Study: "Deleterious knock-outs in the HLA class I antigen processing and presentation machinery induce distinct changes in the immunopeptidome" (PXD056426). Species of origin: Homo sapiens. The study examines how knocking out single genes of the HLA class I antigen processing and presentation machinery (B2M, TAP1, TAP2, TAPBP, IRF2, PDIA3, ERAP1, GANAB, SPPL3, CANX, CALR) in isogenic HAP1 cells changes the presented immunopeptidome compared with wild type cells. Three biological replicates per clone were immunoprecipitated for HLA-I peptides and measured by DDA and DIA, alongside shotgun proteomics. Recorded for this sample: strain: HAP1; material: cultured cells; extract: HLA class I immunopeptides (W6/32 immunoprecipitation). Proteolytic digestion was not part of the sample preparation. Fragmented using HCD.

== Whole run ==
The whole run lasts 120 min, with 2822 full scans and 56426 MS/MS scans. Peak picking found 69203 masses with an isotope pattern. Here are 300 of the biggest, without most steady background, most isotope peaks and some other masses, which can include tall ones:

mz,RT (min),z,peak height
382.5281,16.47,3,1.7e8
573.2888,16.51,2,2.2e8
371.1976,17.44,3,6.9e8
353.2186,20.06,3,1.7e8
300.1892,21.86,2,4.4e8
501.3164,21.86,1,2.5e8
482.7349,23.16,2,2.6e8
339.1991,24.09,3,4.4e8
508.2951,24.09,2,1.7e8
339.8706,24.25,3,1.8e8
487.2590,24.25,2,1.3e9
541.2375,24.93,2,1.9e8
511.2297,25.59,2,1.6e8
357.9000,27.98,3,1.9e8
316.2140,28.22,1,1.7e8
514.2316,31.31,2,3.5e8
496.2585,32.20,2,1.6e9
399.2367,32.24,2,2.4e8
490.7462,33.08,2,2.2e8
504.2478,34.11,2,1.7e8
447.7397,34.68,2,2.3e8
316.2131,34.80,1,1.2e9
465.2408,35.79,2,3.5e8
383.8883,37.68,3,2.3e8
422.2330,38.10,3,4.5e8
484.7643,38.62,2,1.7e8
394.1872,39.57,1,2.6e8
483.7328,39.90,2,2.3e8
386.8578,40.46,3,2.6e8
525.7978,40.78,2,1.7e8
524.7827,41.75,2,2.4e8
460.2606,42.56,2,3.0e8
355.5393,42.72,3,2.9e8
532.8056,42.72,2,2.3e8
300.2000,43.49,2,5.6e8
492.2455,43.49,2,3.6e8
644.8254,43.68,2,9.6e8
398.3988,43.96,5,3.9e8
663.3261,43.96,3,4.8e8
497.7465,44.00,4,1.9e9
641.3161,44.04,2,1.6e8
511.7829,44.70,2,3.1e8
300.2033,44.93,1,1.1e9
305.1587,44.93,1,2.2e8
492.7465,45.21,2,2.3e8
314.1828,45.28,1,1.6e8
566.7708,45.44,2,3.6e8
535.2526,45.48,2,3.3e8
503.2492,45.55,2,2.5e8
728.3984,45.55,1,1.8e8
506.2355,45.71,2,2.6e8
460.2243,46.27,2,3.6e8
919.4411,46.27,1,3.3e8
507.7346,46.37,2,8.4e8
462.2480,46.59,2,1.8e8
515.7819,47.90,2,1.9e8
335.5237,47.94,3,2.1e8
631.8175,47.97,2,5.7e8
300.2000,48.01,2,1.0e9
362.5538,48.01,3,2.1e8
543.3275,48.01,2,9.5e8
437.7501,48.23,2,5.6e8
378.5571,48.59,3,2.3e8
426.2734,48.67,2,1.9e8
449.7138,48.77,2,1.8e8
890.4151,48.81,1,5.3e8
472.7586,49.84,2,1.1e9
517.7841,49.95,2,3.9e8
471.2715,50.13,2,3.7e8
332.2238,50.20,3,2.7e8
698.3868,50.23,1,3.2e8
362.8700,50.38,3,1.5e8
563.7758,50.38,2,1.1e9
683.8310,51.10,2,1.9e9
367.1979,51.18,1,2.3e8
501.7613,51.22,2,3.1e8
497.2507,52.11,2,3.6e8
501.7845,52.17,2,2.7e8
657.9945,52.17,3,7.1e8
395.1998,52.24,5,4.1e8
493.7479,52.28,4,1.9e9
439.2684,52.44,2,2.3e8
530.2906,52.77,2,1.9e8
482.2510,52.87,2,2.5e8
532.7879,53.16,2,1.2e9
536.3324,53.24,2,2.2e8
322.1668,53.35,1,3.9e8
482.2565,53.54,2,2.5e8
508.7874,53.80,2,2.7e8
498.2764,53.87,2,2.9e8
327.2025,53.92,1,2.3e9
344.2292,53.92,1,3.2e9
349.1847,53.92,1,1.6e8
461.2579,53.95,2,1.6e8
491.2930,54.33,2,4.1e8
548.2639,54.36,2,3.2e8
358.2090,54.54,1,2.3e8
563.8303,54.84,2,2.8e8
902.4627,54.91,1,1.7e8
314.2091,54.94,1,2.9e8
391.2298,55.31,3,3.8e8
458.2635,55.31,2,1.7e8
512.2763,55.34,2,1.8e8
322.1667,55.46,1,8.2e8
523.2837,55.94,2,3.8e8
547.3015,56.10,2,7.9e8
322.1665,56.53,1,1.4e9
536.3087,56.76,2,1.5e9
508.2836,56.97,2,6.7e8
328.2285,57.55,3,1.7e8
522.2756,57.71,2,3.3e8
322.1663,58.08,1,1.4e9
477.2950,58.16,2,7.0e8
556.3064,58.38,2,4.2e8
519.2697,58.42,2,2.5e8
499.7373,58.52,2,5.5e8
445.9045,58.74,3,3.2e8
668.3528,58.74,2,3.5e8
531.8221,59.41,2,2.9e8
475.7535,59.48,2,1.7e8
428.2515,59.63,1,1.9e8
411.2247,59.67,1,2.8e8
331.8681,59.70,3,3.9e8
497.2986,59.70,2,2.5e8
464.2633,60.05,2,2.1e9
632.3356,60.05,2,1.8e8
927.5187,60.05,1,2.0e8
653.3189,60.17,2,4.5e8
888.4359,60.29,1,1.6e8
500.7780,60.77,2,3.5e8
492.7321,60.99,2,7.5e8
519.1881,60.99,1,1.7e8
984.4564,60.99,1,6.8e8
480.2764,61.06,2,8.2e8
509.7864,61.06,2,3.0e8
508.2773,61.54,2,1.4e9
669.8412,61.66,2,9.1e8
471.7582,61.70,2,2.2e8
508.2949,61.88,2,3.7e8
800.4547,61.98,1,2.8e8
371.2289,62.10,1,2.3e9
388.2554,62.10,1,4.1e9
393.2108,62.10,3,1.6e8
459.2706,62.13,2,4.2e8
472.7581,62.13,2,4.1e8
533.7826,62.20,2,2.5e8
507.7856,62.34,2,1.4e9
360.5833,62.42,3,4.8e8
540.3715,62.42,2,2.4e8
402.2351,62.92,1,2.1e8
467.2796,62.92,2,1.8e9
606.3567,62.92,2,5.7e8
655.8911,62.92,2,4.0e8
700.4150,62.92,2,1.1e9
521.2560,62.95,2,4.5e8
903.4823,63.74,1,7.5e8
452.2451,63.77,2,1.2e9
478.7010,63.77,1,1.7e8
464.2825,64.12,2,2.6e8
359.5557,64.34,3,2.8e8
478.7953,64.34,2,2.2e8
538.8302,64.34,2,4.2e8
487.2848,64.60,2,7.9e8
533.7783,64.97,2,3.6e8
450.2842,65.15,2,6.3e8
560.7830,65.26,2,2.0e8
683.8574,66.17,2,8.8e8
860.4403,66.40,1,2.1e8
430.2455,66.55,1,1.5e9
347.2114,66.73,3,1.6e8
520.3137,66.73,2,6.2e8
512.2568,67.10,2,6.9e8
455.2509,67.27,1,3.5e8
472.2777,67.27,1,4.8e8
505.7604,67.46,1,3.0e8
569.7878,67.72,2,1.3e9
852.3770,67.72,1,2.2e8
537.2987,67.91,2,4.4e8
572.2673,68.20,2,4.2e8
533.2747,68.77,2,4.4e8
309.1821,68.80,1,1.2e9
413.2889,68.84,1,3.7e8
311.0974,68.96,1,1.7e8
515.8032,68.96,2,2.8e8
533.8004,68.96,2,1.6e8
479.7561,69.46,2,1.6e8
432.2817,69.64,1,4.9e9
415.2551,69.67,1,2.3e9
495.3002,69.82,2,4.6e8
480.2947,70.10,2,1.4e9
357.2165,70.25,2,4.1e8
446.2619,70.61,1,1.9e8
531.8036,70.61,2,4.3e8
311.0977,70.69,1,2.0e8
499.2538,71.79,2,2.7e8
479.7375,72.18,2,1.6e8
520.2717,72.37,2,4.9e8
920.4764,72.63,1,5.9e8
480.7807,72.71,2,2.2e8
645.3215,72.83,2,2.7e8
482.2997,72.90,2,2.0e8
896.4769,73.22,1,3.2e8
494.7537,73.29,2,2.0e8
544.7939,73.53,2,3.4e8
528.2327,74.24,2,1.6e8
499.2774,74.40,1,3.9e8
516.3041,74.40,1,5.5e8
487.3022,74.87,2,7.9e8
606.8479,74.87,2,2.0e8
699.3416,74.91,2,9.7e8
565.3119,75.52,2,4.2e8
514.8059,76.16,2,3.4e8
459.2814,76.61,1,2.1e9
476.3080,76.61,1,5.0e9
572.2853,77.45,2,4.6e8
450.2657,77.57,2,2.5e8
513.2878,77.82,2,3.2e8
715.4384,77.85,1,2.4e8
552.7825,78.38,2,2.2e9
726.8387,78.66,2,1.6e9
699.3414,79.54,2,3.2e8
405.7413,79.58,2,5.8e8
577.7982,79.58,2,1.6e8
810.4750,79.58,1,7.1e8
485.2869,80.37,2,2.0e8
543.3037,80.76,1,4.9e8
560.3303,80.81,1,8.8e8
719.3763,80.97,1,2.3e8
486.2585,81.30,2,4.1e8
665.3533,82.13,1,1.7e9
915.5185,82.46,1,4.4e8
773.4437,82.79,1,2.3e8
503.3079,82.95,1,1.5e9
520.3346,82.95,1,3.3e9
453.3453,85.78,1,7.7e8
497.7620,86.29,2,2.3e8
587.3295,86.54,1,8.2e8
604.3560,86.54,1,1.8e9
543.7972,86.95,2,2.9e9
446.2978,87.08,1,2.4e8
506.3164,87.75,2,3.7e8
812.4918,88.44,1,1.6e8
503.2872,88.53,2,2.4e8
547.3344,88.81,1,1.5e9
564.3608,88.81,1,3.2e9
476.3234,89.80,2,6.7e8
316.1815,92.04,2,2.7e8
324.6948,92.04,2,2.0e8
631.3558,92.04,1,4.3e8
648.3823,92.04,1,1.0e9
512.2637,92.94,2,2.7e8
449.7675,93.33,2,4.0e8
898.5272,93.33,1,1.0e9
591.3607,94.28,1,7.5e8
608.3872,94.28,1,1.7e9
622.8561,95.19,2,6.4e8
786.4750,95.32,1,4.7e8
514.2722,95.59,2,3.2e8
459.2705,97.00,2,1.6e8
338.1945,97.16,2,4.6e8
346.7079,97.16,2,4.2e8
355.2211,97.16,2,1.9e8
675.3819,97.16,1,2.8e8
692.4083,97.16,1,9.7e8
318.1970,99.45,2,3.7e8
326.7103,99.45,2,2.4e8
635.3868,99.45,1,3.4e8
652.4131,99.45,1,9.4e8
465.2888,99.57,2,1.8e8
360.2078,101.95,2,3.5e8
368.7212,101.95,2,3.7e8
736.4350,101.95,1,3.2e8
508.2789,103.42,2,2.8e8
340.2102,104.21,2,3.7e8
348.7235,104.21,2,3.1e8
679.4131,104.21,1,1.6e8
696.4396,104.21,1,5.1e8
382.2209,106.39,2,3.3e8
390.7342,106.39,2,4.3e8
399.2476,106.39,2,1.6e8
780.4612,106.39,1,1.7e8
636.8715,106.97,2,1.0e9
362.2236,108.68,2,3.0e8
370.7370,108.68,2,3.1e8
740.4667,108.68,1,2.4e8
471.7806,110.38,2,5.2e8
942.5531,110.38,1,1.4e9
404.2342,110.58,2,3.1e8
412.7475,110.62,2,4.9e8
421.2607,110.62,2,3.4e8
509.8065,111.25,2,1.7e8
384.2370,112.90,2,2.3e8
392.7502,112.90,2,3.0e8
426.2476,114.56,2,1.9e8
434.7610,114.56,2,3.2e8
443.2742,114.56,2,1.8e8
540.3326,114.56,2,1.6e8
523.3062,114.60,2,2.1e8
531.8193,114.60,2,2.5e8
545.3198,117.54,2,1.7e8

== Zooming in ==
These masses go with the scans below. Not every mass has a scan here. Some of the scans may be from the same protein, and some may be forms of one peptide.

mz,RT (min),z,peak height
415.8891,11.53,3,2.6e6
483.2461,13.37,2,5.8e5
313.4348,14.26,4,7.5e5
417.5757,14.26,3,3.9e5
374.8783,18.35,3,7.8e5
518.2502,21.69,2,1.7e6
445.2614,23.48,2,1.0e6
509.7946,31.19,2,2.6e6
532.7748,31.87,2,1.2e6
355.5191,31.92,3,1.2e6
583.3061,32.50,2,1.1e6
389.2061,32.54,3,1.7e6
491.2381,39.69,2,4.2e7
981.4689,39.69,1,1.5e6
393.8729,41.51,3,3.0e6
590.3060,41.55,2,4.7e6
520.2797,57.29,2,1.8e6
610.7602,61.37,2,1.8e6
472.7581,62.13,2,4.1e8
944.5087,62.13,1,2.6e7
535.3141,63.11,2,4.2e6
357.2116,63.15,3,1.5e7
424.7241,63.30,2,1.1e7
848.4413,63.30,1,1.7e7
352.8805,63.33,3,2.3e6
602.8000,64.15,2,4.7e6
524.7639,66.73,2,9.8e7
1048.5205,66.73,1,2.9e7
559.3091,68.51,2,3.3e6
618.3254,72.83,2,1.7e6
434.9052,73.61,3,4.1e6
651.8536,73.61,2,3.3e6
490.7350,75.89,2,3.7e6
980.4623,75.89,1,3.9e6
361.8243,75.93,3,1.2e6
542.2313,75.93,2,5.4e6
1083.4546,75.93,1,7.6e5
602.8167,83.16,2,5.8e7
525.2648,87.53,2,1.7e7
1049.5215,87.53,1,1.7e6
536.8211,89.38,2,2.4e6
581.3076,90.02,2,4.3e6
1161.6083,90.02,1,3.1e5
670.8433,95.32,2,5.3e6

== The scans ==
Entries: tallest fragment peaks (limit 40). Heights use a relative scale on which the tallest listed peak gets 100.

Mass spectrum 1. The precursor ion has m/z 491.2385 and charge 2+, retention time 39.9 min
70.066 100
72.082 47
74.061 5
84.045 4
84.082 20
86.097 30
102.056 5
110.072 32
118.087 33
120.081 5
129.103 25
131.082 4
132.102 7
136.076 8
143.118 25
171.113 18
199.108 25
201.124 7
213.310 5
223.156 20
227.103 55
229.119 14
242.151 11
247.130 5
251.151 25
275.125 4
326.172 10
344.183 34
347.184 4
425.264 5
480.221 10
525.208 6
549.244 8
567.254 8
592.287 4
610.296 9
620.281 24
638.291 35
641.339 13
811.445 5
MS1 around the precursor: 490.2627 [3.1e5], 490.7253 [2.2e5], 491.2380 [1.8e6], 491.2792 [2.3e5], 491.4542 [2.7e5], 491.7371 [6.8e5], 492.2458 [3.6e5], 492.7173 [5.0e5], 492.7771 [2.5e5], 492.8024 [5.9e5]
Call: HINDSAPEV, 0.99
Source protein: Cytoskeleton-associated protein 5 (CKAP5, Q14008)
Labelled peaks: imm P 70.066, imm V 72.082, imm E-H2O 84.045, imm L/I 86.097, imm E 102.056, imm H 110.072, y1 118.087, int(PE-CO) 199.108, a2 223.156, int(PE) 227.103, y2-H2O 229.119, y2 247.130, b2 251.151, b5-H2O++ 275.125, y3-H2O 326.172, y3 344.183, b3-H2O 347.184, b4 480.221, b5-H2O 549.244, b5 567.254, a6 610.296, b6-H2O 620.281, b6 638.291

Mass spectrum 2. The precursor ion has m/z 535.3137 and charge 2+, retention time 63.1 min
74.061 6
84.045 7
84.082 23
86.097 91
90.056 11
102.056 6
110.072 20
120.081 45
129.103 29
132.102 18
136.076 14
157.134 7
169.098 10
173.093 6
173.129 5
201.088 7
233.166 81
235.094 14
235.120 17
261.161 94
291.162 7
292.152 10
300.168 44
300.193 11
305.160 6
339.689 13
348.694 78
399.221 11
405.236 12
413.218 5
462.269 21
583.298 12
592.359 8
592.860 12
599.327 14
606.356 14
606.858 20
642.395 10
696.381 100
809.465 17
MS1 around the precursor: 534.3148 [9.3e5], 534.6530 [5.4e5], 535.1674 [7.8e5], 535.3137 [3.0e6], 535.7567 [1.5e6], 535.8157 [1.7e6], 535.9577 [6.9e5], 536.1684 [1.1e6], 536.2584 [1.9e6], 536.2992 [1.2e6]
Call: FLLPHSSRL, 0.99
Source protein: Mannosyl-oligosaccharide 1,2-alpha-mannosidase IC (MAN1C1, Q9NR34)
Labelled peaks: imm L/I 86.097, imm H 110.072, imm F 120.081, y1 132.102, a2 233.166, int(PH) 235.120, b2 261.161, y5-H2O++ 291.162, y5++ 300.168, y6-H2O++ 339.689, y6++ 348.694, y7++ 405.236, y4 462.269, y5 599.327, y6 696.381, y7 809.465

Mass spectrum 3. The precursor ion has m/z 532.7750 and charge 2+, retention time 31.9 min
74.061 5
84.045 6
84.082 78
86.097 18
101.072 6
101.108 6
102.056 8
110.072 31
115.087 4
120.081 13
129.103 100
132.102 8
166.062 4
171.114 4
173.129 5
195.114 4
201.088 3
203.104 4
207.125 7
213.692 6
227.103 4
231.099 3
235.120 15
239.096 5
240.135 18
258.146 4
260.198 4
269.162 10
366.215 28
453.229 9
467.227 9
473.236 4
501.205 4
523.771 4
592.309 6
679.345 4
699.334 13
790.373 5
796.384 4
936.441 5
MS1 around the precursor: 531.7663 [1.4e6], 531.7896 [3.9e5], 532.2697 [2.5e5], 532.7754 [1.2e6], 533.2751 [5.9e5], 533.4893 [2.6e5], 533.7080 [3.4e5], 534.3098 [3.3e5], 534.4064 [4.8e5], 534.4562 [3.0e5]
Call: KEQSPEPHL, 0.99
Source protein: Zinc finger protein 691 (ZNF691, Q5VV52)
Labelled peaks: imm E-H2O 84.045, imm K-NH3 84.082, imm L/I 86.097, imm Q 101.072, a1 101.108, imm E 102.056, imm H 110.072, y1 132.102, b2-H2O 240.135, b2 258.146, y2 269.162, y3 366.215, b8++ 467.227, b4 473.236, precursor-H2O++ 523.771, y5 592.309, y6 679.345, b6 699.334, y7-NH3 790.373, b7 796.384, y8 936.441

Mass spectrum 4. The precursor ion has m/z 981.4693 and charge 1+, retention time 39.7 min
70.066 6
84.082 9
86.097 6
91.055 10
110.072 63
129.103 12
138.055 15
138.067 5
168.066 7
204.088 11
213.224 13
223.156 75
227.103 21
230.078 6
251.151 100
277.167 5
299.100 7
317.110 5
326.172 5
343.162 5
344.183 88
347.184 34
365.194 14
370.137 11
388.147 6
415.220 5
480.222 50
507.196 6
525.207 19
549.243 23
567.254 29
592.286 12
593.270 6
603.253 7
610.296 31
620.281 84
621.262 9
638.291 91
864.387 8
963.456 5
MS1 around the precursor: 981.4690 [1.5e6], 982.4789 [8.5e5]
The same neutral mass as scan 1, in a different charge state and at about the same time. Recurring here: that scan's b2, b4, b5, b6 and y3.
Call: HINDSAPEV, 0.99
Source protein: Cytoskeleton-associated protein 5 (CKAP5, Q14008)
Labelled peaks: imm P 70.066, imm L/I 86.097, imm H 110.072, a2 223.156, int(PE) 227.103, int(ND) 230.078, b2 251.151, int(NDS-H2O) 299.100, int(NDS) 317.110, y3-H2O 326.172, int(IND) 343.162, y3 344.183, b3 365.194, int(NDSA) 388.147, y4 415.220, b4 480.222, b5-H2O 549.243, b5 567.254, a6 610.296, b6-H2O 620.281, b6-NH3 621.262, b6 638.291, b8 864.387, precursor-H2O 963.456

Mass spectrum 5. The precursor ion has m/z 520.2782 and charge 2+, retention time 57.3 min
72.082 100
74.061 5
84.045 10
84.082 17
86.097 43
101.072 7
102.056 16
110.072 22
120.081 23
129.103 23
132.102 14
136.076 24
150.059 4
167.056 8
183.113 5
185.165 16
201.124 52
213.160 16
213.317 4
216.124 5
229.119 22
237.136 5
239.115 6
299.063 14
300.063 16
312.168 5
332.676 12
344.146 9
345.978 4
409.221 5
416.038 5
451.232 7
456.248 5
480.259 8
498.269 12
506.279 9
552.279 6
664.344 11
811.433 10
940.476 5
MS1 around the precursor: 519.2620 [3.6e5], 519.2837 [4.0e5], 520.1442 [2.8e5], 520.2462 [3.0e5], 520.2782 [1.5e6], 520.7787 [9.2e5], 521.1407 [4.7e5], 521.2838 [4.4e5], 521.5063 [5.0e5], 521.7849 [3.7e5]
Call: VEDVVHTQL, 0.99
Source protein: Transcription initiation protein SPT3 homolog (SUPT3H, O75486)
Labelled peaks: imm V 72.082, imm T 74.061, imm E-H2O 84.045, imm L/I 86.097, imm Q 101.072, imm E 102.056, imm H 110.072, y1 132.102, a2 201.124, b2 229.119, int(VH) 237.136, int(HT) 239.115, b3 344.146, int(DVVH) 451.232, y4-H2O 480.259, y4 498.269, y7 811.433, y8 940.476

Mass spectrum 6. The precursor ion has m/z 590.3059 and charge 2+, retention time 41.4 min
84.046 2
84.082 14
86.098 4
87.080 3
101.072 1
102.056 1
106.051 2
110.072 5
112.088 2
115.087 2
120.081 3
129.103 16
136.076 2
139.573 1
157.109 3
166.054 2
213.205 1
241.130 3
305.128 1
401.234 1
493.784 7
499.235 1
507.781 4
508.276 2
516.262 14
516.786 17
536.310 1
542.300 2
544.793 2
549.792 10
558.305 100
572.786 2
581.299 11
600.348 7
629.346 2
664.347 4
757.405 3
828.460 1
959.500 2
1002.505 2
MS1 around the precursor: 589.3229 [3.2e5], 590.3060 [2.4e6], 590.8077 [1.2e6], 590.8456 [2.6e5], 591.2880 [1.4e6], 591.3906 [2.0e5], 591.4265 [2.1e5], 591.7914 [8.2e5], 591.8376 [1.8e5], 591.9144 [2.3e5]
Call: RMIDIQTRM[+15.9949], 0.99
Source protein: 18S rRNA (guanine-N(7))-methyltransferase (BUD23, O43709)
Labelled peaks: imm Q-NH3 84.046, imm L/I 86.098, imm Q 101.072, y1-CH4SO 102.056, imm R-NH3 112.088, y1 166.054, y2-NH3 305.128, b3 401.234, b4-NH3 499.235, b8++ 507.781, b4 516.262, precursor-CH4SO++ 558.305, precursor-H2O++ 581.299, y5-CH4SO 600.348, b5 629.346, y5 664.347, b6 757.405, y7-CH4SO 828.460, y8-CH4SO 959.500

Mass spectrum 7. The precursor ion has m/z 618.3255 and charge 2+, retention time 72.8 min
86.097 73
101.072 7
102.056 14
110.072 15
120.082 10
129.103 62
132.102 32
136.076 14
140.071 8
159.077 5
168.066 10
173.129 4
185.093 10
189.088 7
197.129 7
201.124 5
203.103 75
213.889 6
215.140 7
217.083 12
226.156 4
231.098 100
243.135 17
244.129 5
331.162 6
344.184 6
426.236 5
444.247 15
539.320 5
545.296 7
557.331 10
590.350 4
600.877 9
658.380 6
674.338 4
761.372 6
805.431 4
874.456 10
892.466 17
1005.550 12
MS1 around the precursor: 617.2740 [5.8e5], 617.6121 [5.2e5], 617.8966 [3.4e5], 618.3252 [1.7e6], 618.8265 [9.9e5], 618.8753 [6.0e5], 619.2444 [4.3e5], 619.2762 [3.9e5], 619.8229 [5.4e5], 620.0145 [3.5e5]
Call: TEISDKITSEL, 0.99
Source protein: Cytoskeleton-associated protein 5 (CKAP5, Q14008)
Labelled peaks: imm L/I 86.097, imm E 102.056, y1 132.102, int(IS-CO) 173.129, int(TS) 189.088, int(IT-H2O) 197.129, int(IS) 201.124, a2 203.103, int(IT) 215.140, int(SE) 217.083, b2 231.098, y2-H2O 243.135, int(DK) 244.129, int(SDK) 331.162, b3 344.184, int(ISDK) 444.247, b6 674.338, y7 805.431, y8-H2O 874.456, y8 892.466, y9 1005.550

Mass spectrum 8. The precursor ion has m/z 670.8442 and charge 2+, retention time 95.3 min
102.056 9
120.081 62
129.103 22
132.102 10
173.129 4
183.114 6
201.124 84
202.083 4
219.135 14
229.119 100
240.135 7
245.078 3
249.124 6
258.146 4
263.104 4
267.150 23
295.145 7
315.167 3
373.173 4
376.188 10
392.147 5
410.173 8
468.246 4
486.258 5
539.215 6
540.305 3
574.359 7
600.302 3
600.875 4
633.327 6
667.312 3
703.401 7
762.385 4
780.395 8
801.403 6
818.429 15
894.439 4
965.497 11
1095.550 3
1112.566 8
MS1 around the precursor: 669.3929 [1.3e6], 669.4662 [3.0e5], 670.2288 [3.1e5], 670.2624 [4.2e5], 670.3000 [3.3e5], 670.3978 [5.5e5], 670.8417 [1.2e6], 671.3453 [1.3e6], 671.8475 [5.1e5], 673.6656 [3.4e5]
Call: VEFFDEKLNSL, 0.99
Source protein: Serine/threonine-protein phosphatase 2A 65 kDa regulatory subunit A beta isoform (PPP2R1B, P30154) (or a close relative)
Labelled peaks: imm E 102.056, imm F 120.081, y1 132.102, a2 201.124, int(NS) 202.083, y2 219.135, b2 229.119, int(EK-H2O) 240.135, int(DE) 245.078, int(EK) 258.146, int(FD) 263.104, int(FF-CO) 267.150, int(FF) 295.145, y3-H2O 315.167, int(DEK) 373.173, b3 376.188, int(FDE) 392.147, int(FFD) 410.173, int(DEKL) 486.258, int(EFFD) 539.215, y5 574.359, y6 703.401, y7-NH3 801.403, y7 818.429, y8 965.497, y9 1112.566

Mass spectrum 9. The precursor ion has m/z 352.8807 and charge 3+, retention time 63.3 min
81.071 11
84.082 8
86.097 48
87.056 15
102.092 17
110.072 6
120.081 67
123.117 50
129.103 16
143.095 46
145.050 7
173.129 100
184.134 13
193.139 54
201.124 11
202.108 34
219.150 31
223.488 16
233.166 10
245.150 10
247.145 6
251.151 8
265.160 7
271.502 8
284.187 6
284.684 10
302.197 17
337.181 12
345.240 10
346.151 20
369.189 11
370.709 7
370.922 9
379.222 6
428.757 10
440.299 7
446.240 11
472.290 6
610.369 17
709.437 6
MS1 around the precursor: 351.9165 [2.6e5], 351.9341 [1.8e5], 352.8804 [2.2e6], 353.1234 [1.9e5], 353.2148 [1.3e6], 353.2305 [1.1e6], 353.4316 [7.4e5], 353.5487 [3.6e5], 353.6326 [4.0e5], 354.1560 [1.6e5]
Call: SLFVKLHNV, 0.99
Source protein: Integrator complex subunit 8 (INTS8, Q75QN2)
Labelled peaks: imm K-NH3 84.082, imm L/I 86.097, imm N 87.056, imm H 110.072, imm F 120.081, a2 173.129, b2 201.124, y3 369.189, y7++ 428.757, y5 610.369, y6 709.437

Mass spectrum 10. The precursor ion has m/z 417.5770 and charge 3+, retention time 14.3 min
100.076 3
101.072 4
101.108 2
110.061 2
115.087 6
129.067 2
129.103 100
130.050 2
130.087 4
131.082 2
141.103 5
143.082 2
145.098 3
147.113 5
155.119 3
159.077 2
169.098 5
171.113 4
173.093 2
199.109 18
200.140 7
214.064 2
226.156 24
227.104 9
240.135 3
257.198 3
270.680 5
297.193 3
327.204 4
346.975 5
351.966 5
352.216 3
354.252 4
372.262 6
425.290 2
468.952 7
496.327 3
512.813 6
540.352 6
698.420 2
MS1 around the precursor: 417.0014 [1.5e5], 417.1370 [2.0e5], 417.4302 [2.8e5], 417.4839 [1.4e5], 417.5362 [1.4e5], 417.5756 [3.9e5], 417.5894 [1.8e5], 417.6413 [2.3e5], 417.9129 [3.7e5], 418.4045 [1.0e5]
Call: PEPTKSAPAPKK, 0.90
Source protein: Histone H2B type 1-D (H2BC5, P58876)
Labelled peaks: imm K 101.108, y1-H2O 129.103, y1-NH3 130.087, y1 147.113, a2 199.109, b2 227.104, int(APA) 240.135, y2-H2O 257.198, y5++ 270.680, int(APK) 297.193, int(PTK) 327.204, y3-H2O 354.252, y3 372.262, y4-H2O 425.290, y10++ 512.813, y5 540.352, y7 698.420

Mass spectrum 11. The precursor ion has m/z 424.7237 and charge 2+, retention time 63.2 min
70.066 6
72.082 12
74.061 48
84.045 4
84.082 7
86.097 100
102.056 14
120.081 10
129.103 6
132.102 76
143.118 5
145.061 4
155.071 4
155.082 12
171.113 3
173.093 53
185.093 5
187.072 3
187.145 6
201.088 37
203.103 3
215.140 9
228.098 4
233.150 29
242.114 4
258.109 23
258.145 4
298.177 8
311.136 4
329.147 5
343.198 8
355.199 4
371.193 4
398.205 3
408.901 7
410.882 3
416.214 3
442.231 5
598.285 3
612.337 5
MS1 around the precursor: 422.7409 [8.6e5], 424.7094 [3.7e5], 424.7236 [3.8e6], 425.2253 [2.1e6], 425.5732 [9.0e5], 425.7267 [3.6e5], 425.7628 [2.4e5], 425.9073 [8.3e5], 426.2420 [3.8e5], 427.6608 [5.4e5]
Call: AEGLSGTTL, 0.99
Source protein: Prenylated Rab acceptor protein 1 (RABAC1, Q9UI14)
Labelled peaks: imm T 74.061, imm E-H2O 84.045, imm L/I 86.097, imm E 102.056, y1 132.102, int(GL-CO) 143.118, int(SG) 145.061, int(GL) 171.113, a2 173.093, int(TT-H2O) 185.093, int(EG) 187.072, b2 201.088, int(TT) 203.103, y2-H2O 215.140, y2 233.150, b3 258.109, int(GLS) 258.145, a4 343.198, b4 371.193, precursor-NH3++ 416.214, b7-H2O 598.285

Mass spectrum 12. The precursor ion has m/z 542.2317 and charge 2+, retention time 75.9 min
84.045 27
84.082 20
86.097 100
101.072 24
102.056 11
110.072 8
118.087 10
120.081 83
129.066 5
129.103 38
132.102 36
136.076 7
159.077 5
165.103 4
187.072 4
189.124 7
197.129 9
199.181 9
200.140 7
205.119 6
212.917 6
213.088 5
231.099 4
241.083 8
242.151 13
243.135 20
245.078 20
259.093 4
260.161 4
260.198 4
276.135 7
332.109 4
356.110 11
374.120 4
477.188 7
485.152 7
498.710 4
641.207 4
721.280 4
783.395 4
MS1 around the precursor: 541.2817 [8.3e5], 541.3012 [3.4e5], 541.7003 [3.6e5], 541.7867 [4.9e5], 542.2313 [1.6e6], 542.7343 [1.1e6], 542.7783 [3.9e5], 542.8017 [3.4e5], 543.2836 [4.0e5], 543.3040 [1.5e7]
Call: EEDESSFQL, 0.99
Source protein: Eukaryotic translation initiation factor 3 subunit D (EIF3D, O15371)
Labelled peaks: imm E-H2O 84.045, imm L/I 86.097, imm Q 101.072, a1 102.056, imm F 120.081, y1 132.102, a2 231.099, b2-H2O 241.083, y2-H2O 242.151, y2-NH3 243.135, int(ED) 245.078, b2 259.093, y2 260.161, int(FQ) 276.135, int(DES) 332.109, b3-H2O 356.110, b3 374.120, b4-H2O 485.152

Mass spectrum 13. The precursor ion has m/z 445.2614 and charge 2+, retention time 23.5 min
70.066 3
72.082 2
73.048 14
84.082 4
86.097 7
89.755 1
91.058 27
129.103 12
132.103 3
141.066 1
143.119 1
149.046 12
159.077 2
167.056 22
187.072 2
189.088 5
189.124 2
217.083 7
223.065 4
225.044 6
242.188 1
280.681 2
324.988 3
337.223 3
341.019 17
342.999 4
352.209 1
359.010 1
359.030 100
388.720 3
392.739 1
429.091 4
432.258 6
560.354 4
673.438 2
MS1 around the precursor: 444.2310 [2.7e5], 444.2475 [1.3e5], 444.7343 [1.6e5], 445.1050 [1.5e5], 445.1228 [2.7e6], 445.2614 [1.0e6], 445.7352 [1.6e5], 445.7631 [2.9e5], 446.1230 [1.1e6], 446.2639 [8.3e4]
Call: SELKSGRL, 0.80 / anything else, 0.20
Source protein: V-type proton ATPase subunit H (ATP6V1H, Q9UI12), if the peptide is right
Labelled peaks: imm K-NH3 84.082, imm L/I 86.097, y1 132.103, a2 189.088, b2 217.083, y5++ 280.681, y6++ 337.223, y7-H2O++ 392.739, y4 432.258, y5 560.354, y6 673.438

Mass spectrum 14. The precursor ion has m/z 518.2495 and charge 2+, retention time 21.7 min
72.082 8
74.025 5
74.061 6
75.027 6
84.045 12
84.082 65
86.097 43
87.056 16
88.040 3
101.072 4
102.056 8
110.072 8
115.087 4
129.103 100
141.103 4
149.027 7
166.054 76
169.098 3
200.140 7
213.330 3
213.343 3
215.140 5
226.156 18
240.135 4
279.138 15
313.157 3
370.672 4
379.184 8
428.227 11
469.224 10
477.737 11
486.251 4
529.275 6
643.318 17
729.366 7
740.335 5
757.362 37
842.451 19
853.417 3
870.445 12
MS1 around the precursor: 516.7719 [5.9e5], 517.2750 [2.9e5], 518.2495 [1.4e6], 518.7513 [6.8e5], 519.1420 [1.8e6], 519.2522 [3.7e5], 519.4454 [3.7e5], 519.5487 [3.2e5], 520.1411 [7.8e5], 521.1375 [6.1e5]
Call: REAATNNLM[+15.9949], 0.99
Source protein: Serine/threonine-protein phosphatase 2A 65 kDa regulatory subunit A beta isoform (PPP2R1B, P30154)
Labelled peaks: imm T 74.061, imm E-H2O 84.045, imm L/I 86.097, imm N 87.056, imm E 102.056, y1 166.054, y2-CH4SO 215.140, y2 279.138, b6-H2O++ 313.157, b7-NH3++ 370.672, b7++ 379.184, b4 428.227, precursor-CH4SO++ 486.251, b5 529.275, b6 643.318, a7 729.366, b7-NH3 740.335, b7 757.362, a8 842.451, b8-NH3 853.417, b8 870.445

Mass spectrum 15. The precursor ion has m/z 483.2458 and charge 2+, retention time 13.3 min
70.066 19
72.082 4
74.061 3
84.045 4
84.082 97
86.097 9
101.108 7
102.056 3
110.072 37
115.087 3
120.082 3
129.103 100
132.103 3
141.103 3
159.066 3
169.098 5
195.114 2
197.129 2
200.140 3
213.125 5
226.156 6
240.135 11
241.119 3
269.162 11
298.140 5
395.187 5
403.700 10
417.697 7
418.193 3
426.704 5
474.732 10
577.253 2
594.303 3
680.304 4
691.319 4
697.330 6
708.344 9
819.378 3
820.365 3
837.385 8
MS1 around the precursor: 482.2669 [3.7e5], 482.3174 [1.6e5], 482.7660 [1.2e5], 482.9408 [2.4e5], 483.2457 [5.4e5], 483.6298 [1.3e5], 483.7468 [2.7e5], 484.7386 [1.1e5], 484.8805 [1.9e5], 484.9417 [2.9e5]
Call: KEGGPNNHL, 0.60 / KENTSHHL, 0.40
The fragments do not clearly separate these candidates.
Source protein: Carboxypeptidase E (CPE, P16870), if the peptide is right
Labelled peaks, taking the likeliest candidate: imm P 70.066, imm E-H2O 84.045, imm K-NH3 84.082, imm L/I 86.097, a1 101.108, imm E 102.056, imm H 110.072, y1 132.103, b2-H2O 240.135, b2-NH3 241.119, y2 269.162, b3-NH3 298.140, b8++ 417.697, precursor-NH3++ 474.732, y5 594.303, b7-NH3 680.304, y7-NH3 691.319, b7 697.330, y7 708.344, y8-H2O 819.378, y8-NH3 820.365, y8 837.385

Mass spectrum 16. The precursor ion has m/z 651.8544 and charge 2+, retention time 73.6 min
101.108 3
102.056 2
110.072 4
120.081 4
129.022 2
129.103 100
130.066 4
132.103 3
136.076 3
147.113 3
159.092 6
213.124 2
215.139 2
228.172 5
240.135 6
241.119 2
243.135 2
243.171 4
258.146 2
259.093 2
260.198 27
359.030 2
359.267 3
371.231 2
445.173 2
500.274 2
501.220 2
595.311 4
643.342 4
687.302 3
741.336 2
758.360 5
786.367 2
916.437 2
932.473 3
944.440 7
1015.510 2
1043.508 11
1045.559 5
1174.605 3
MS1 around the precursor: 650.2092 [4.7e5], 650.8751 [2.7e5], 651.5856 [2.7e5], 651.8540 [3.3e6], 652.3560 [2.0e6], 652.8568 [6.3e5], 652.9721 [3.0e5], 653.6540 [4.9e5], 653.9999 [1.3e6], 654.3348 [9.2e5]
Call: KELEEEWVKL, 0.99
Source protein: Cytoskeleton-associated protein 5 (CKAP5, Q14008)
Labelled peaks: a1 101.108, imm E 102.056, y1 132.103, imm W 159.092, b2-H2O 240.135, b2-NH3 241.119, y2-NH3 243.171, b2 258.146, y2 260.198, y3 359.267, b3 371.231, int(EEW) 445.173, b4 500.274, int(ELEE) 501.220, precursor-NH3++ 643.342, b6-NH3 741.336, b6 758.360, y7 932.473, b7 944.440, a8 1015.510, b8 1043.508, y8 1045.559, y9 1174.605

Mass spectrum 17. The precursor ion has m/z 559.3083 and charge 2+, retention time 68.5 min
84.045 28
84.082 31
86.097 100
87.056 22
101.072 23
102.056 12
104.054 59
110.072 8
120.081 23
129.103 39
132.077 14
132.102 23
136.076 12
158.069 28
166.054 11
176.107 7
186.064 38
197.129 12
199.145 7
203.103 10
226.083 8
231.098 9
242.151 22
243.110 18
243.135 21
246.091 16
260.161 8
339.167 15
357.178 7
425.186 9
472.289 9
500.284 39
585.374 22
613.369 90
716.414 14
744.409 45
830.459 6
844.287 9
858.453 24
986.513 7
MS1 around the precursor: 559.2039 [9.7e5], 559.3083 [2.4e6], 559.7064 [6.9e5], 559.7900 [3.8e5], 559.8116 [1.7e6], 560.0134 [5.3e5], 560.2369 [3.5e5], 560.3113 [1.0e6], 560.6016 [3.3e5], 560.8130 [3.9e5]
Call: RETIIMNQI, 0.99
Source protein: Serine/threonine-protein phosphatase 2A 65 kDa regulatory subunit A beta isoform (PPP2R1B, P30154)
Labelled peaks: imm E-H2O 84.045, imm L/I 86.097, imm N 87.056, imm Q 101.072, imm E 102.056, imm M 104.054, y1 132.102, int(ET-CO) 203.103, int(ET) 231.098, y2-H2O 242.151, int(NQ) 243.110, y2-NH3 243.135, int(MN) 246.091, y2 260.161, y3-NH3 357.178, a4 472.289, b4 500.284, a5 585.374, b5 613.369, a6 716.414, b6 744.409, a7 830.459, b7 858.453, b8 986.513

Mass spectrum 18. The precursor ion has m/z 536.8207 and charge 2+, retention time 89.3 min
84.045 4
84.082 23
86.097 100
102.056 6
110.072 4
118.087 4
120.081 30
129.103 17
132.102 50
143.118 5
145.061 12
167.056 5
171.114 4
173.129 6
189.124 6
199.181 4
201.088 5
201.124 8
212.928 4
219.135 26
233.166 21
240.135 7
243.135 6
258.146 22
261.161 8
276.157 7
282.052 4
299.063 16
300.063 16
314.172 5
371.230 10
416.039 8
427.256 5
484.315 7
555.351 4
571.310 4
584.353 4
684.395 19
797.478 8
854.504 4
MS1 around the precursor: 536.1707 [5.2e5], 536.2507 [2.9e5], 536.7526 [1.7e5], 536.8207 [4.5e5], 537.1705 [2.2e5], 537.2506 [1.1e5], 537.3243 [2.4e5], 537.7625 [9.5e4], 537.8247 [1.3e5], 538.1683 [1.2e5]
Call: KELIAEIGSL, 0.99
Source protein: Integrator complex subunit 8 (INTS8, Q75QN2)
Labelled peaks: imm E-H2O 84.045, imm K-NH3 84.082, imm L/I 86.097, imm E 102.056, y1 132.102, int(IG-CO) 143.118, int(GS) 145.061, int(IG) 171.114, int(AE) 201.088, y2-H2O 201.124, y2 219.135, b2-H2O 240.135, int(EL) 243.135, b2 258.146, y3 276.157, int(IAE) 314.172, b3 371.230, int(ELIA) 427.256, b4 484.315, b5 555.351, y6-H2O 571.310, b6 684.395, b7 797.478, b8 854.504

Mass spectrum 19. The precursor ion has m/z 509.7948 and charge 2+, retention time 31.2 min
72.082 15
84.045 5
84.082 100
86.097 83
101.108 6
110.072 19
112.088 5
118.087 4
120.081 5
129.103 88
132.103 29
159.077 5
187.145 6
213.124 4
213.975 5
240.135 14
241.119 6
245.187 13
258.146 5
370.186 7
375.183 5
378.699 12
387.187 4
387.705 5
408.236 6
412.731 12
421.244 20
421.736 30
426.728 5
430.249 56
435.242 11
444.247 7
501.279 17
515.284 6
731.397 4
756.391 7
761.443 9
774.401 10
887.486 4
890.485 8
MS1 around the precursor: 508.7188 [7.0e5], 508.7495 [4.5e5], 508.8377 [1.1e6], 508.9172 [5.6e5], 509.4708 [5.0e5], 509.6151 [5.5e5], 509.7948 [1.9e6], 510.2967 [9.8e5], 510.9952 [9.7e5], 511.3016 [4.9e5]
Call: KEEKTGTIL, 0.99
Source protein: Integrin alpha-7 (ITGA7, Q13683)
Labelled peaks: imm E-H2O 84.045, imm K-NH3 84.082, imm L/I 86.097, a1 101.108, y1 132.103, b2-H2O 240.135, b2-NH3 241.119, y2 245.187, b2 258.146, b7-H2O++ 378.699, b3 387.187, b7++ 387.705, b8-H2O++ 435.242, b8++ 444.247, precursor-NH3++ 501.279, b4 515.284, b7-H2O 756.391, y7 761.443, b7 774.401, b8 887.486, y8 890.485

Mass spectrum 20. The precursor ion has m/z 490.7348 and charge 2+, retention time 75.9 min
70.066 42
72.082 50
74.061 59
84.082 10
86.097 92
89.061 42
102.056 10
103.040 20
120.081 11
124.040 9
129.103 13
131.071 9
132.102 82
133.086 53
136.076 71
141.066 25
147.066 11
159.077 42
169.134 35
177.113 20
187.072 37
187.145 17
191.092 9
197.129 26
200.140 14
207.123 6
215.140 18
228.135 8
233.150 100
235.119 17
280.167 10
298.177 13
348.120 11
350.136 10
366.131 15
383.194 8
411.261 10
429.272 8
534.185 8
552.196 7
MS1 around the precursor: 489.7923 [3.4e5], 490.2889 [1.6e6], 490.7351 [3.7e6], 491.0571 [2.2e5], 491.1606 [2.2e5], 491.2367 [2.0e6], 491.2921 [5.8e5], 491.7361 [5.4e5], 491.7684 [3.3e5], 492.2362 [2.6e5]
Call: GEYSDPVTL, 0.99
Source protein: FSD1-like protein (FSD1L, Q9BXM9)
Labelled peaks: imm P 70.066, imm V 72.082, imm T 74.061, imm L/I 86.097, imm E 102.056, y1 132.102, imm Y 136.076, a2 159.077, int(PV-CO) 169.134, b2 187.072, int(PV) 197.129, y2-H2O 215.140, y2 233.150, int(PVT-H2O) 280.167, int(PVT) 298.177, int(YSD-H2O) 348.120, b3 350.136, int(YSD) 366.131, y4-H2O 411.261, y4 429.272, b5-H2O 534.185, b5 552.196

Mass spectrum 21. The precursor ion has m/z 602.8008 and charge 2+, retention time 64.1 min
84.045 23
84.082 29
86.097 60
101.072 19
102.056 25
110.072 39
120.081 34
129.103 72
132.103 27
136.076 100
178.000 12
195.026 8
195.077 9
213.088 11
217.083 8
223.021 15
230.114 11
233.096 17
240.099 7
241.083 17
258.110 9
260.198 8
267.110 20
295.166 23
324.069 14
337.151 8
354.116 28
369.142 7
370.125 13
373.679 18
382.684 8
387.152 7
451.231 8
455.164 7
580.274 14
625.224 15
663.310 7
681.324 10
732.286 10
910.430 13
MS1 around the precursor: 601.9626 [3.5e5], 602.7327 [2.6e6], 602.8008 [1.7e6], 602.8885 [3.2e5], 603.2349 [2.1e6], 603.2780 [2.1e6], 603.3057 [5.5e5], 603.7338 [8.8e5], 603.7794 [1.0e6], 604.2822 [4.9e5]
Call: HEALETTQYL, 0.99
Source protein: Collagen alpha-2(VI) chain (COL6A2, P12110)
Labelled peaks: imm E-H2O 84.045, imm L/I 86.097, imm Q 101.072, imm E 102.056, imm H 110.072, y1 132.103, imm Y 136.076, int(TQ) 230.114, b2 267.110, y2 295.166, b7-H2O++ 382.684, b4 451.231, b5 580.274, b6-H2O 663.310, b6 681.324, b8 910.430

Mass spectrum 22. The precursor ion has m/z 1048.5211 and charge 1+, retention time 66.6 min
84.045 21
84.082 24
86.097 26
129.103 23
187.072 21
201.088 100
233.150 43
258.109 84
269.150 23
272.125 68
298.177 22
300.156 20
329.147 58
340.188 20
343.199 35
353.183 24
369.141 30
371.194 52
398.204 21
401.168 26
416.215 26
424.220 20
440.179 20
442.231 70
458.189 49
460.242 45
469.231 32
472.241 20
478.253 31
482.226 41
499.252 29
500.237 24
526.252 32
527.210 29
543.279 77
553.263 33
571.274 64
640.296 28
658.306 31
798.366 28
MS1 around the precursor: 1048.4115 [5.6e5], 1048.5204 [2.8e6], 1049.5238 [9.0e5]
Compared with scan 11, this peptide measures about 200.08 Da heavier. Shared peaks include scan 11's b2 and y2. Moved by the same mass: scan 11's b3 to 458.189 (b5 here), b4 to 571.274 (b6 here).
Call: AEAEGLSGTTL, 0.99
Source protein: Prenylated Rab acceptor protein 1 (RABAC1, Q9UI14)
Labelled peaks: imm E-H2O 84.045, imm L/I 86.097, int(EG) 187.072, b2 201.088, y2 233.150, int(AEG) 258.109, b3 272.125, int(EGL) 300.156, int(AEGL) 371.194, b4 401.168, b5-H2O 440.179, b5 458.189, y5-H2O 460.242, y5 478.253, a6 543.279, b6-H2O 553.263, b6 571.274, b7-H2O 640.296, b7 658.306, b9-H2O 798.366

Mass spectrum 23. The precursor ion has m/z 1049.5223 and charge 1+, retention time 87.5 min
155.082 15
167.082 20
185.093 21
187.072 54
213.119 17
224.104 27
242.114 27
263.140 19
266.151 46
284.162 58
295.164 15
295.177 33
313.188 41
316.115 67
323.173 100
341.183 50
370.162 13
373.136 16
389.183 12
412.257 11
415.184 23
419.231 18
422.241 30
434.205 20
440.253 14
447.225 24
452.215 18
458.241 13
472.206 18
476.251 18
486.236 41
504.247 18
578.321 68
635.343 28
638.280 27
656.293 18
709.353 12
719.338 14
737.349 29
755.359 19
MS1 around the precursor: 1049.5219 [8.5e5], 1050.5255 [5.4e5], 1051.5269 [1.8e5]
Call: GEEVGPSVYL, 0.99
Source protein: Cytoskeleton-associated protein 5 (CKAP5, Q14008)
Labelled peaks: b2 187.072, int(GPS-H2O) 224.104, int(GPS) 242.114, int(PSV-H2O) 266.151, int(PSV) 284.162, y2 295.164, b3 316.115, int(VGPS) 341.183, b4 415.184, int(PSVY) 447.225, b5 472.206, y5 578.321, y6 635.343, b7-H2O 638.280, b7 656.293, b8-H2O 737.349, b8 755.359

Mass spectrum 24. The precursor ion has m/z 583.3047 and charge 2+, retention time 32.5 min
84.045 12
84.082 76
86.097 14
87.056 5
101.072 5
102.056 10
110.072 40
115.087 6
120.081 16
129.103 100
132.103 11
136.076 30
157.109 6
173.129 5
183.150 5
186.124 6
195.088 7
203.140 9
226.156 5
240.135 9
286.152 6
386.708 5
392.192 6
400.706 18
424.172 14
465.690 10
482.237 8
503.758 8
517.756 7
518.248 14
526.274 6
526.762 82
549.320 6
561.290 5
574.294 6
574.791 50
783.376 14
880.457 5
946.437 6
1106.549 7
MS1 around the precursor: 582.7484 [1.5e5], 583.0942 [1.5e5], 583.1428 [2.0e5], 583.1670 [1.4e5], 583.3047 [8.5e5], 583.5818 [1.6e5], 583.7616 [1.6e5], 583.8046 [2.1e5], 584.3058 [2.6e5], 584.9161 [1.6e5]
Call: RETRQEYAL, 0.99
Source protein: V-type proton ATPase subunit H (ATP6V1H, Q9UI12)
Labelled peaks: imm E-H2O 84.045, imm L/I 86.097, imm Q 101.072, imm E 102.056, y1 132.103, imm Y 136.076, y2 203.140, b2 286.152, b6-NH3++ 392.192, b6++ 400.706, b7++ 482.237, b8++ 517.756, b4-NH3 526.274, precursor-H2O++ 574.294, precursor-NH3++ 574.791, b6-NH3 783.376, y7 880.457, b7-NH3 946.437

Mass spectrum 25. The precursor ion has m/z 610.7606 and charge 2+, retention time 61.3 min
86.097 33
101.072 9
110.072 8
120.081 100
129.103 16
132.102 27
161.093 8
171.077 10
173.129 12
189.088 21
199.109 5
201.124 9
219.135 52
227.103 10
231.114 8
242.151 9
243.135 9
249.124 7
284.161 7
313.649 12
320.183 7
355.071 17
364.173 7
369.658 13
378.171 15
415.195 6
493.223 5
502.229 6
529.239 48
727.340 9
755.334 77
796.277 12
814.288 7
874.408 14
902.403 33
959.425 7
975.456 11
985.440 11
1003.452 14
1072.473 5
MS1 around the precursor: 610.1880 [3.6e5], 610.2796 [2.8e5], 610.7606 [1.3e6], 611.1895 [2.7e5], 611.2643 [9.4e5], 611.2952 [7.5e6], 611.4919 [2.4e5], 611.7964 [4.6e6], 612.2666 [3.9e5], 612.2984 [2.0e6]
Call: HEEDESSFQL, 0.60 / anything else, 0.40
Source protein: Eukaryotic translation initiation factor 3 subunit D (EIF3D, O15371), if the peptide is right
Labelled peaks: imm L/I 86.097, imm Q 101.072, imm H 110.072, imm F 120.081, y1 132.102, y2-H2O 242.151, y2-NH3 243.135, b7-H2O 796.277, b7 814.288
Likely co-fragmented peptide: REENPEFTSL, 2+, precursor 611.29. Ions: y2 219.135, y3 320.183, b3 415.195, b4 529.239, b6 755.334, b7 902.403, b8 1003.452

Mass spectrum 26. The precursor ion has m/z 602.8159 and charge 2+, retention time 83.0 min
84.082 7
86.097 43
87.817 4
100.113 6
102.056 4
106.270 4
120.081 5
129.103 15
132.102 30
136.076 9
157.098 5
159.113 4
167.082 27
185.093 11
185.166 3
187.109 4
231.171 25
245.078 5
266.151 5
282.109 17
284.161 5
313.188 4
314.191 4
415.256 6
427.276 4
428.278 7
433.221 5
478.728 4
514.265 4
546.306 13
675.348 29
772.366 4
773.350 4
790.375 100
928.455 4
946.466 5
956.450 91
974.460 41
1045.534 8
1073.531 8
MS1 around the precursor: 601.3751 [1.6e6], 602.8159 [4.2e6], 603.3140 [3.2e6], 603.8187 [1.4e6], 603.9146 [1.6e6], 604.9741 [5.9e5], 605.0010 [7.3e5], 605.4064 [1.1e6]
Call: no peptide assigned

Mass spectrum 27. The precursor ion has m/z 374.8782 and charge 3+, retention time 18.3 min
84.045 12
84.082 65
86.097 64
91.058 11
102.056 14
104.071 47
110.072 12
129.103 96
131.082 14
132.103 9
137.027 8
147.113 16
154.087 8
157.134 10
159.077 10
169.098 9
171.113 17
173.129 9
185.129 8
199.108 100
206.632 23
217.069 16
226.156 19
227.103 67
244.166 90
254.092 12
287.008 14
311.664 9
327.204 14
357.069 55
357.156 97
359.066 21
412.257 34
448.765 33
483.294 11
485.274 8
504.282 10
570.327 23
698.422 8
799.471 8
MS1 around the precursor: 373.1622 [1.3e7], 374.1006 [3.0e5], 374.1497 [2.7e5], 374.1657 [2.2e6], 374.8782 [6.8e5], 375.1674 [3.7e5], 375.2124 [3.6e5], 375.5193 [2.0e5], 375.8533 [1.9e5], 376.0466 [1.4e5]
Relative to scan 10, the neutral mass is about 128.10 Da lighter. The peaks in common include scan 10's b2 and y1. Shifted by that mass, divided by the ion's charge: scan 10's y3 to 244.166 (y2 here), y5 to 412.257 (y4 here), y5++ to 206.632 (y4++ here), y7 to 570.327 (y6 here), y10++ to 448.765 (y9++ here).
Call: PEPTKSAPAPK, 0.99
Source protein: Histone H2B type 1-D (H2BC5, P58876)
Labelled peaks: imm E-H2O 84.045, imm K-NH3 84.082, imm E 102.056, y1-H2O 129.103, y1 147.113, a2 199.108, y4++ 206.632, y2-H2O 226.156, b2 227.103, y2 244.166, b6-H2O++ 311.664, int(PTK) 327.204, y4 412.257, y9++ 448.765, y5 483.294, int(PTKSA) 485.274, y10-H2O++ 504.282, y6 570.327, y7 698.422, y8 799.471

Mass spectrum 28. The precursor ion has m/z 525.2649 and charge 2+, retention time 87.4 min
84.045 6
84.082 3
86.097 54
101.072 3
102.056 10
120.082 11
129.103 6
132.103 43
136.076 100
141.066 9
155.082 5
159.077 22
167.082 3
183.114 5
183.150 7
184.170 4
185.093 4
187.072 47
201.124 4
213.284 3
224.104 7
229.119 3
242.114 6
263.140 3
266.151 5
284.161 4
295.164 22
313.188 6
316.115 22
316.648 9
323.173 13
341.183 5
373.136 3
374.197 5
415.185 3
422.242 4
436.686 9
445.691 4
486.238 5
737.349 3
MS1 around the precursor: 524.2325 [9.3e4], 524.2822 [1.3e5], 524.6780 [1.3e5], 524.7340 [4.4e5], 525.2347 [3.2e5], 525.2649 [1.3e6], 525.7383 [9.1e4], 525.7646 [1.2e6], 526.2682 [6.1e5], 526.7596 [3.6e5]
The same neutral mass as scan 23, in a different charge state and at about the same time. Shared peaks include that scan's b2, b3, b4 and y2.
Call: GEEVGPSVYL, 0.99
Source protein: Cytoskeleton-associated protein 5 (CKAP5, Q14008)
Labelled peaks: imm E-H2O 84.045, imm L/I 86.097, imm E 102.056, y1 132.103, imm Y 136.076, int(GP) 155.082, a2 159.077, int(PS-H2O) 167.082, int(PS) 185.093, b2 187.072, int(EV-CO) 201.124, int(GPS-H2O) 224.104, int(EV) 229.119, int(GPS) 242.114, int(VY) 263.140, int(PSV-H2O) 266.151, int(PSV) 284.161, y2 295.164, b3 316.115, int(VGPS) 341.183, b4 415.185, b8-H2O 737.349

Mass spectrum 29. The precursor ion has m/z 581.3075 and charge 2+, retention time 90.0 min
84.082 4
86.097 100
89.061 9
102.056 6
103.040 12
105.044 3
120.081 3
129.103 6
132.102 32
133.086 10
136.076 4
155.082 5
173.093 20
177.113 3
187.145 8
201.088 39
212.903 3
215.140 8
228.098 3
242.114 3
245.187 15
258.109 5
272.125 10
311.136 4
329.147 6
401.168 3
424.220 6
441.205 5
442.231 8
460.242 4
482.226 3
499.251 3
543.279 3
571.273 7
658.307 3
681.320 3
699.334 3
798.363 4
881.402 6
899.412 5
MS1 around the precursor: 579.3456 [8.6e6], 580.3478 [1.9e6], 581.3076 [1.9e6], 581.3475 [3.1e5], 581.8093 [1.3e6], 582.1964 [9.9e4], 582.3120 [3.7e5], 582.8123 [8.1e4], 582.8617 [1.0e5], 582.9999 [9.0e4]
Compared with scan 22, this peptide measures about 113.09 Da heavier. Recurring here: that scan's b2, b3, b4, b6 and b7.
Call: AEAEGLSGTTLL, 0.99
Source protein: Prenylated Rab acceptor protein 1 (RABAC1, Q9UI14)
Labelled peaks: imm L/I 86.097, imm E 102.056, y1 132.102, a2 173.093, int(TL-CO) 187.145, b2 201.088, int(TL) 215.140, y2 245.187, int(AEG) 258.109, b3 272.125, b4 401.168, a6 543.279, b6 571.273, b7 658.307, b9-H2O 798.363, b10-H2O 899.412

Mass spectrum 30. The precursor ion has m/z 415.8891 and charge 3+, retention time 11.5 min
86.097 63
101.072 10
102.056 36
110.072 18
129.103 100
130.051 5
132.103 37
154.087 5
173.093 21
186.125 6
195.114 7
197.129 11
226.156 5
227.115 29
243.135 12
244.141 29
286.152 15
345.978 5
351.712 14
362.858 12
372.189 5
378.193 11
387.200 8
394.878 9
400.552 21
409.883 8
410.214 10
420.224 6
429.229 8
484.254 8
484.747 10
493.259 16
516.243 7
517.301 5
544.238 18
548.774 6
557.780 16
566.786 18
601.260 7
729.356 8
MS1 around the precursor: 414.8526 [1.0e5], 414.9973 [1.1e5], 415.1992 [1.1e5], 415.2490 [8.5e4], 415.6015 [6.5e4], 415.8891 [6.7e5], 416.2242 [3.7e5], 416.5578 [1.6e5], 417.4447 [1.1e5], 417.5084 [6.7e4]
Call: REEEGKKQEL, 0.99
Source protein: Protein PALS1 (PALS1, Q8N3R9)
Labelled peaks: imm L/I 86.097, imm Q 101.072, imm E 102.056, y1 132.103, int(GK) 186.125, y2-H2O 243.135, b2 286.152, y6++ 351.712, a3 387.200, precursor-H2O+++ 409.883, precursor-NH3+++ 410.214, b7-H2O++ 420.224, b7++ 429.229, b8-H2O++ 484.254, b8-NH3++ 484.747, b8++ 493.259, a4 516.243, y4 517.301, b4 544.238, b9-H2O++ 548.774, b9++ 557.780, b5 601.260, b6 729.356

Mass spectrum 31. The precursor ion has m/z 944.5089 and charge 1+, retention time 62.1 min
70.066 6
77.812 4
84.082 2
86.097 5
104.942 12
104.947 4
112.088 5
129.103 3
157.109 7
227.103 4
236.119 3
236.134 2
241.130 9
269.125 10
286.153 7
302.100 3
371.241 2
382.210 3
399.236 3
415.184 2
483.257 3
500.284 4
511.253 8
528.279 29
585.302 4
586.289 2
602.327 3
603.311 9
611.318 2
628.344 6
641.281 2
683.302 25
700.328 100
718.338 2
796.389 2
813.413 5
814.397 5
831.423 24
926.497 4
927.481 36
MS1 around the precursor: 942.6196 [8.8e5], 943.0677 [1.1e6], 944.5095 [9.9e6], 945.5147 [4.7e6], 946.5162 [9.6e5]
Call: REIEGDLL, 0.99
Source protein: 18S rRNA (guanine-N(7))-methyltransferase (BUD23, O43709)
Labelled peaks: imm L/I 86.097, imm R-NH3 112.088, b2 286.153, int(EGD) 302.100, a3 371.241, b3 399.236, int(IEGD) 415.184, a4 500.284, b4-NH3 511.253, b4 528.279, b5 585.302, b6-NH3 683.302, b6 700.328, b7-NH3 796.389, b7 813.413, precursor-H2O 926.497, precursor-NH3 927.481

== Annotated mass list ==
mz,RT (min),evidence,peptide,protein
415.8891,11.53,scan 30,REEEGKKQEL,PALS1
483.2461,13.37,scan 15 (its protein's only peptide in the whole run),KEGGPNNHL (uncertain),"CPE, if the peptide is right (rests on one peptide)"
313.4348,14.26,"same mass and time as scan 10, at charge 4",PEPTKSAPAPKK,H2BC5
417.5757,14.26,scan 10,PEPTKSAPAPKK,H2BC5
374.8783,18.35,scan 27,PEPTKSAPAPK,H2BC5
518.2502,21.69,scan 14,REAATNNLM[+15.9949],PPP2R1B
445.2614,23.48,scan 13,SELKSGRL (uncertain),"ATP6V1H, if the peptide is right"
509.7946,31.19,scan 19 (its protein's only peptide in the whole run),KEEKTGTIL,ITGA7 (rests on one peptide)
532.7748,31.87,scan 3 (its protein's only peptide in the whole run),KEQSPEPHL,ZNF691 (rests on one peptide)
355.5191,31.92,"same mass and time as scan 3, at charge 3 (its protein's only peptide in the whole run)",KEQSPEPHL,ZNF691 (rests on one peptide)
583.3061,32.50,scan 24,RETRQEYAL,ATP6V1H
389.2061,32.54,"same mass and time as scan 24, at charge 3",RETRQEYAL,ATP6V1H
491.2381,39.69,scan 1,HINDSAPEV,CKAP5
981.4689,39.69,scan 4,HINDSAPEV,CKAP5
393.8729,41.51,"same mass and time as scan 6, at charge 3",RMIDIQTRM[+15.9949],BUD23
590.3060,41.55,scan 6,RMIDIQTRM[+15.9949],BUD23
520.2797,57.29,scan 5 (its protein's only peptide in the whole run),VEDVVHTQL,SUPT3H (rests on one peptide)
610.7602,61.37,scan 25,HEEDESSFQL (uncertain),"EIF3D, if the peptide is right"
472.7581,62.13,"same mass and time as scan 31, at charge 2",REIEGDLL,BUD23
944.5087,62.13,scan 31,REIEGDLL,BUD23
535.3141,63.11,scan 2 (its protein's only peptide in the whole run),FLLPHSSRL,MAN1C1 (rests on one peptide)
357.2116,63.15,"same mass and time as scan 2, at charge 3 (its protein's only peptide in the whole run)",FLLPHSSRL,MAN1C1 (rests on one peptide)
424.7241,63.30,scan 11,AEGLSGTTL,RABAC1
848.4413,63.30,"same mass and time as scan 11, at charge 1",AEGLSGTTL,RABAC1
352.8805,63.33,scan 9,SLFVKLHNV,INTS8
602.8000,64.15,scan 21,HEALETTQYL,COL6A2
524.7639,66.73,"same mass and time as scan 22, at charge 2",AEAEGLSGTTL,RABAC1
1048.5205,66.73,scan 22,AEAEGLSGTTL,RABAC1
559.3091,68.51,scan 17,RETIIMNQI,PPP2R1B
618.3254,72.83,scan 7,TEISDKITSEL,CKAP5
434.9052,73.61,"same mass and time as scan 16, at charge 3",KELEEEWVKL,CKAP5
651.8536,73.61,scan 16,KELEEEWVKL,CKAP5
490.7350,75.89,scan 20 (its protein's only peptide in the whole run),GEYSDPVTL,FSD1L (rests on one peptide)
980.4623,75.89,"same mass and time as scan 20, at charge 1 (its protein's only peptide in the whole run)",GEYSDPVTL,FSD1L (rests on one peptide)
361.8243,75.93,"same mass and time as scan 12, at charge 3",EEDESSFQL,EIF3D
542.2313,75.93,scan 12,EEDESSFQL,EIF3D
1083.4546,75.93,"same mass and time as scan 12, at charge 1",EEDESSFQL,EIF3D
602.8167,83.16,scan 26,no label,-
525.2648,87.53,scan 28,GEEVGPSVYL,CKAP5
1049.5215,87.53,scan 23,GEEVGPSVYL,CKAP5
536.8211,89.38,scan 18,KELIAEIGSL,INTS8
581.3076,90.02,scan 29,AEAEGLSGTTLL,RABAC1
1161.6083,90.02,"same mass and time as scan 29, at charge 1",AEAEGLSGTTLL,RABAC1
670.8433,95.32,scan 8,VEFFDEKLNSL,PPP2R1B (or a close relative)

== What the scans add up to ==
- Scans 1, 4, 7, 16, 23 and 28: 4 peptides of Cytoskeleton-associated protein 5 (CKAP5, Q14008). These scans cover residues 212-221, 447-455, 855-865 and 1927-1936 of its 2032 residues.
- Scans 6 and 31: 2 peptides of 18S rRNA (guanine-N(7))-methyltransferase (BUD23, O43709). These scans cover residues 31-39 and 94-101 of its 281 residues.
- Scans 8, 14 and 17: 3 peptides of Serine/threonine-protein phosphatase 2A 65 kDa regulatory subunit A beta isoform (PPP2R1B, P30154). These scans cover residues 330-338, 448-458 and 471-479 of its 601 residues. 1 of the peptides could also come from a close relative.
- Scans 9 and 18: 2 peptides of Integrator complex subunit 8 (INTS8, Q75QN2). These scans cover residues 282-291 and 775-783 of its 995 residues.
- Scans 10 and 27: 2 peptides of Histone H2B type 1-D (H2BC5, P58876). These scans cover residues 2-13 of its 126 residues.
- Scans 11, 22 and 29: 3 peptides of Prenylated Rab acceptor protein 1 (RABAC1, Q9UI14). These scans cover residues 11-22 of its 185 residues.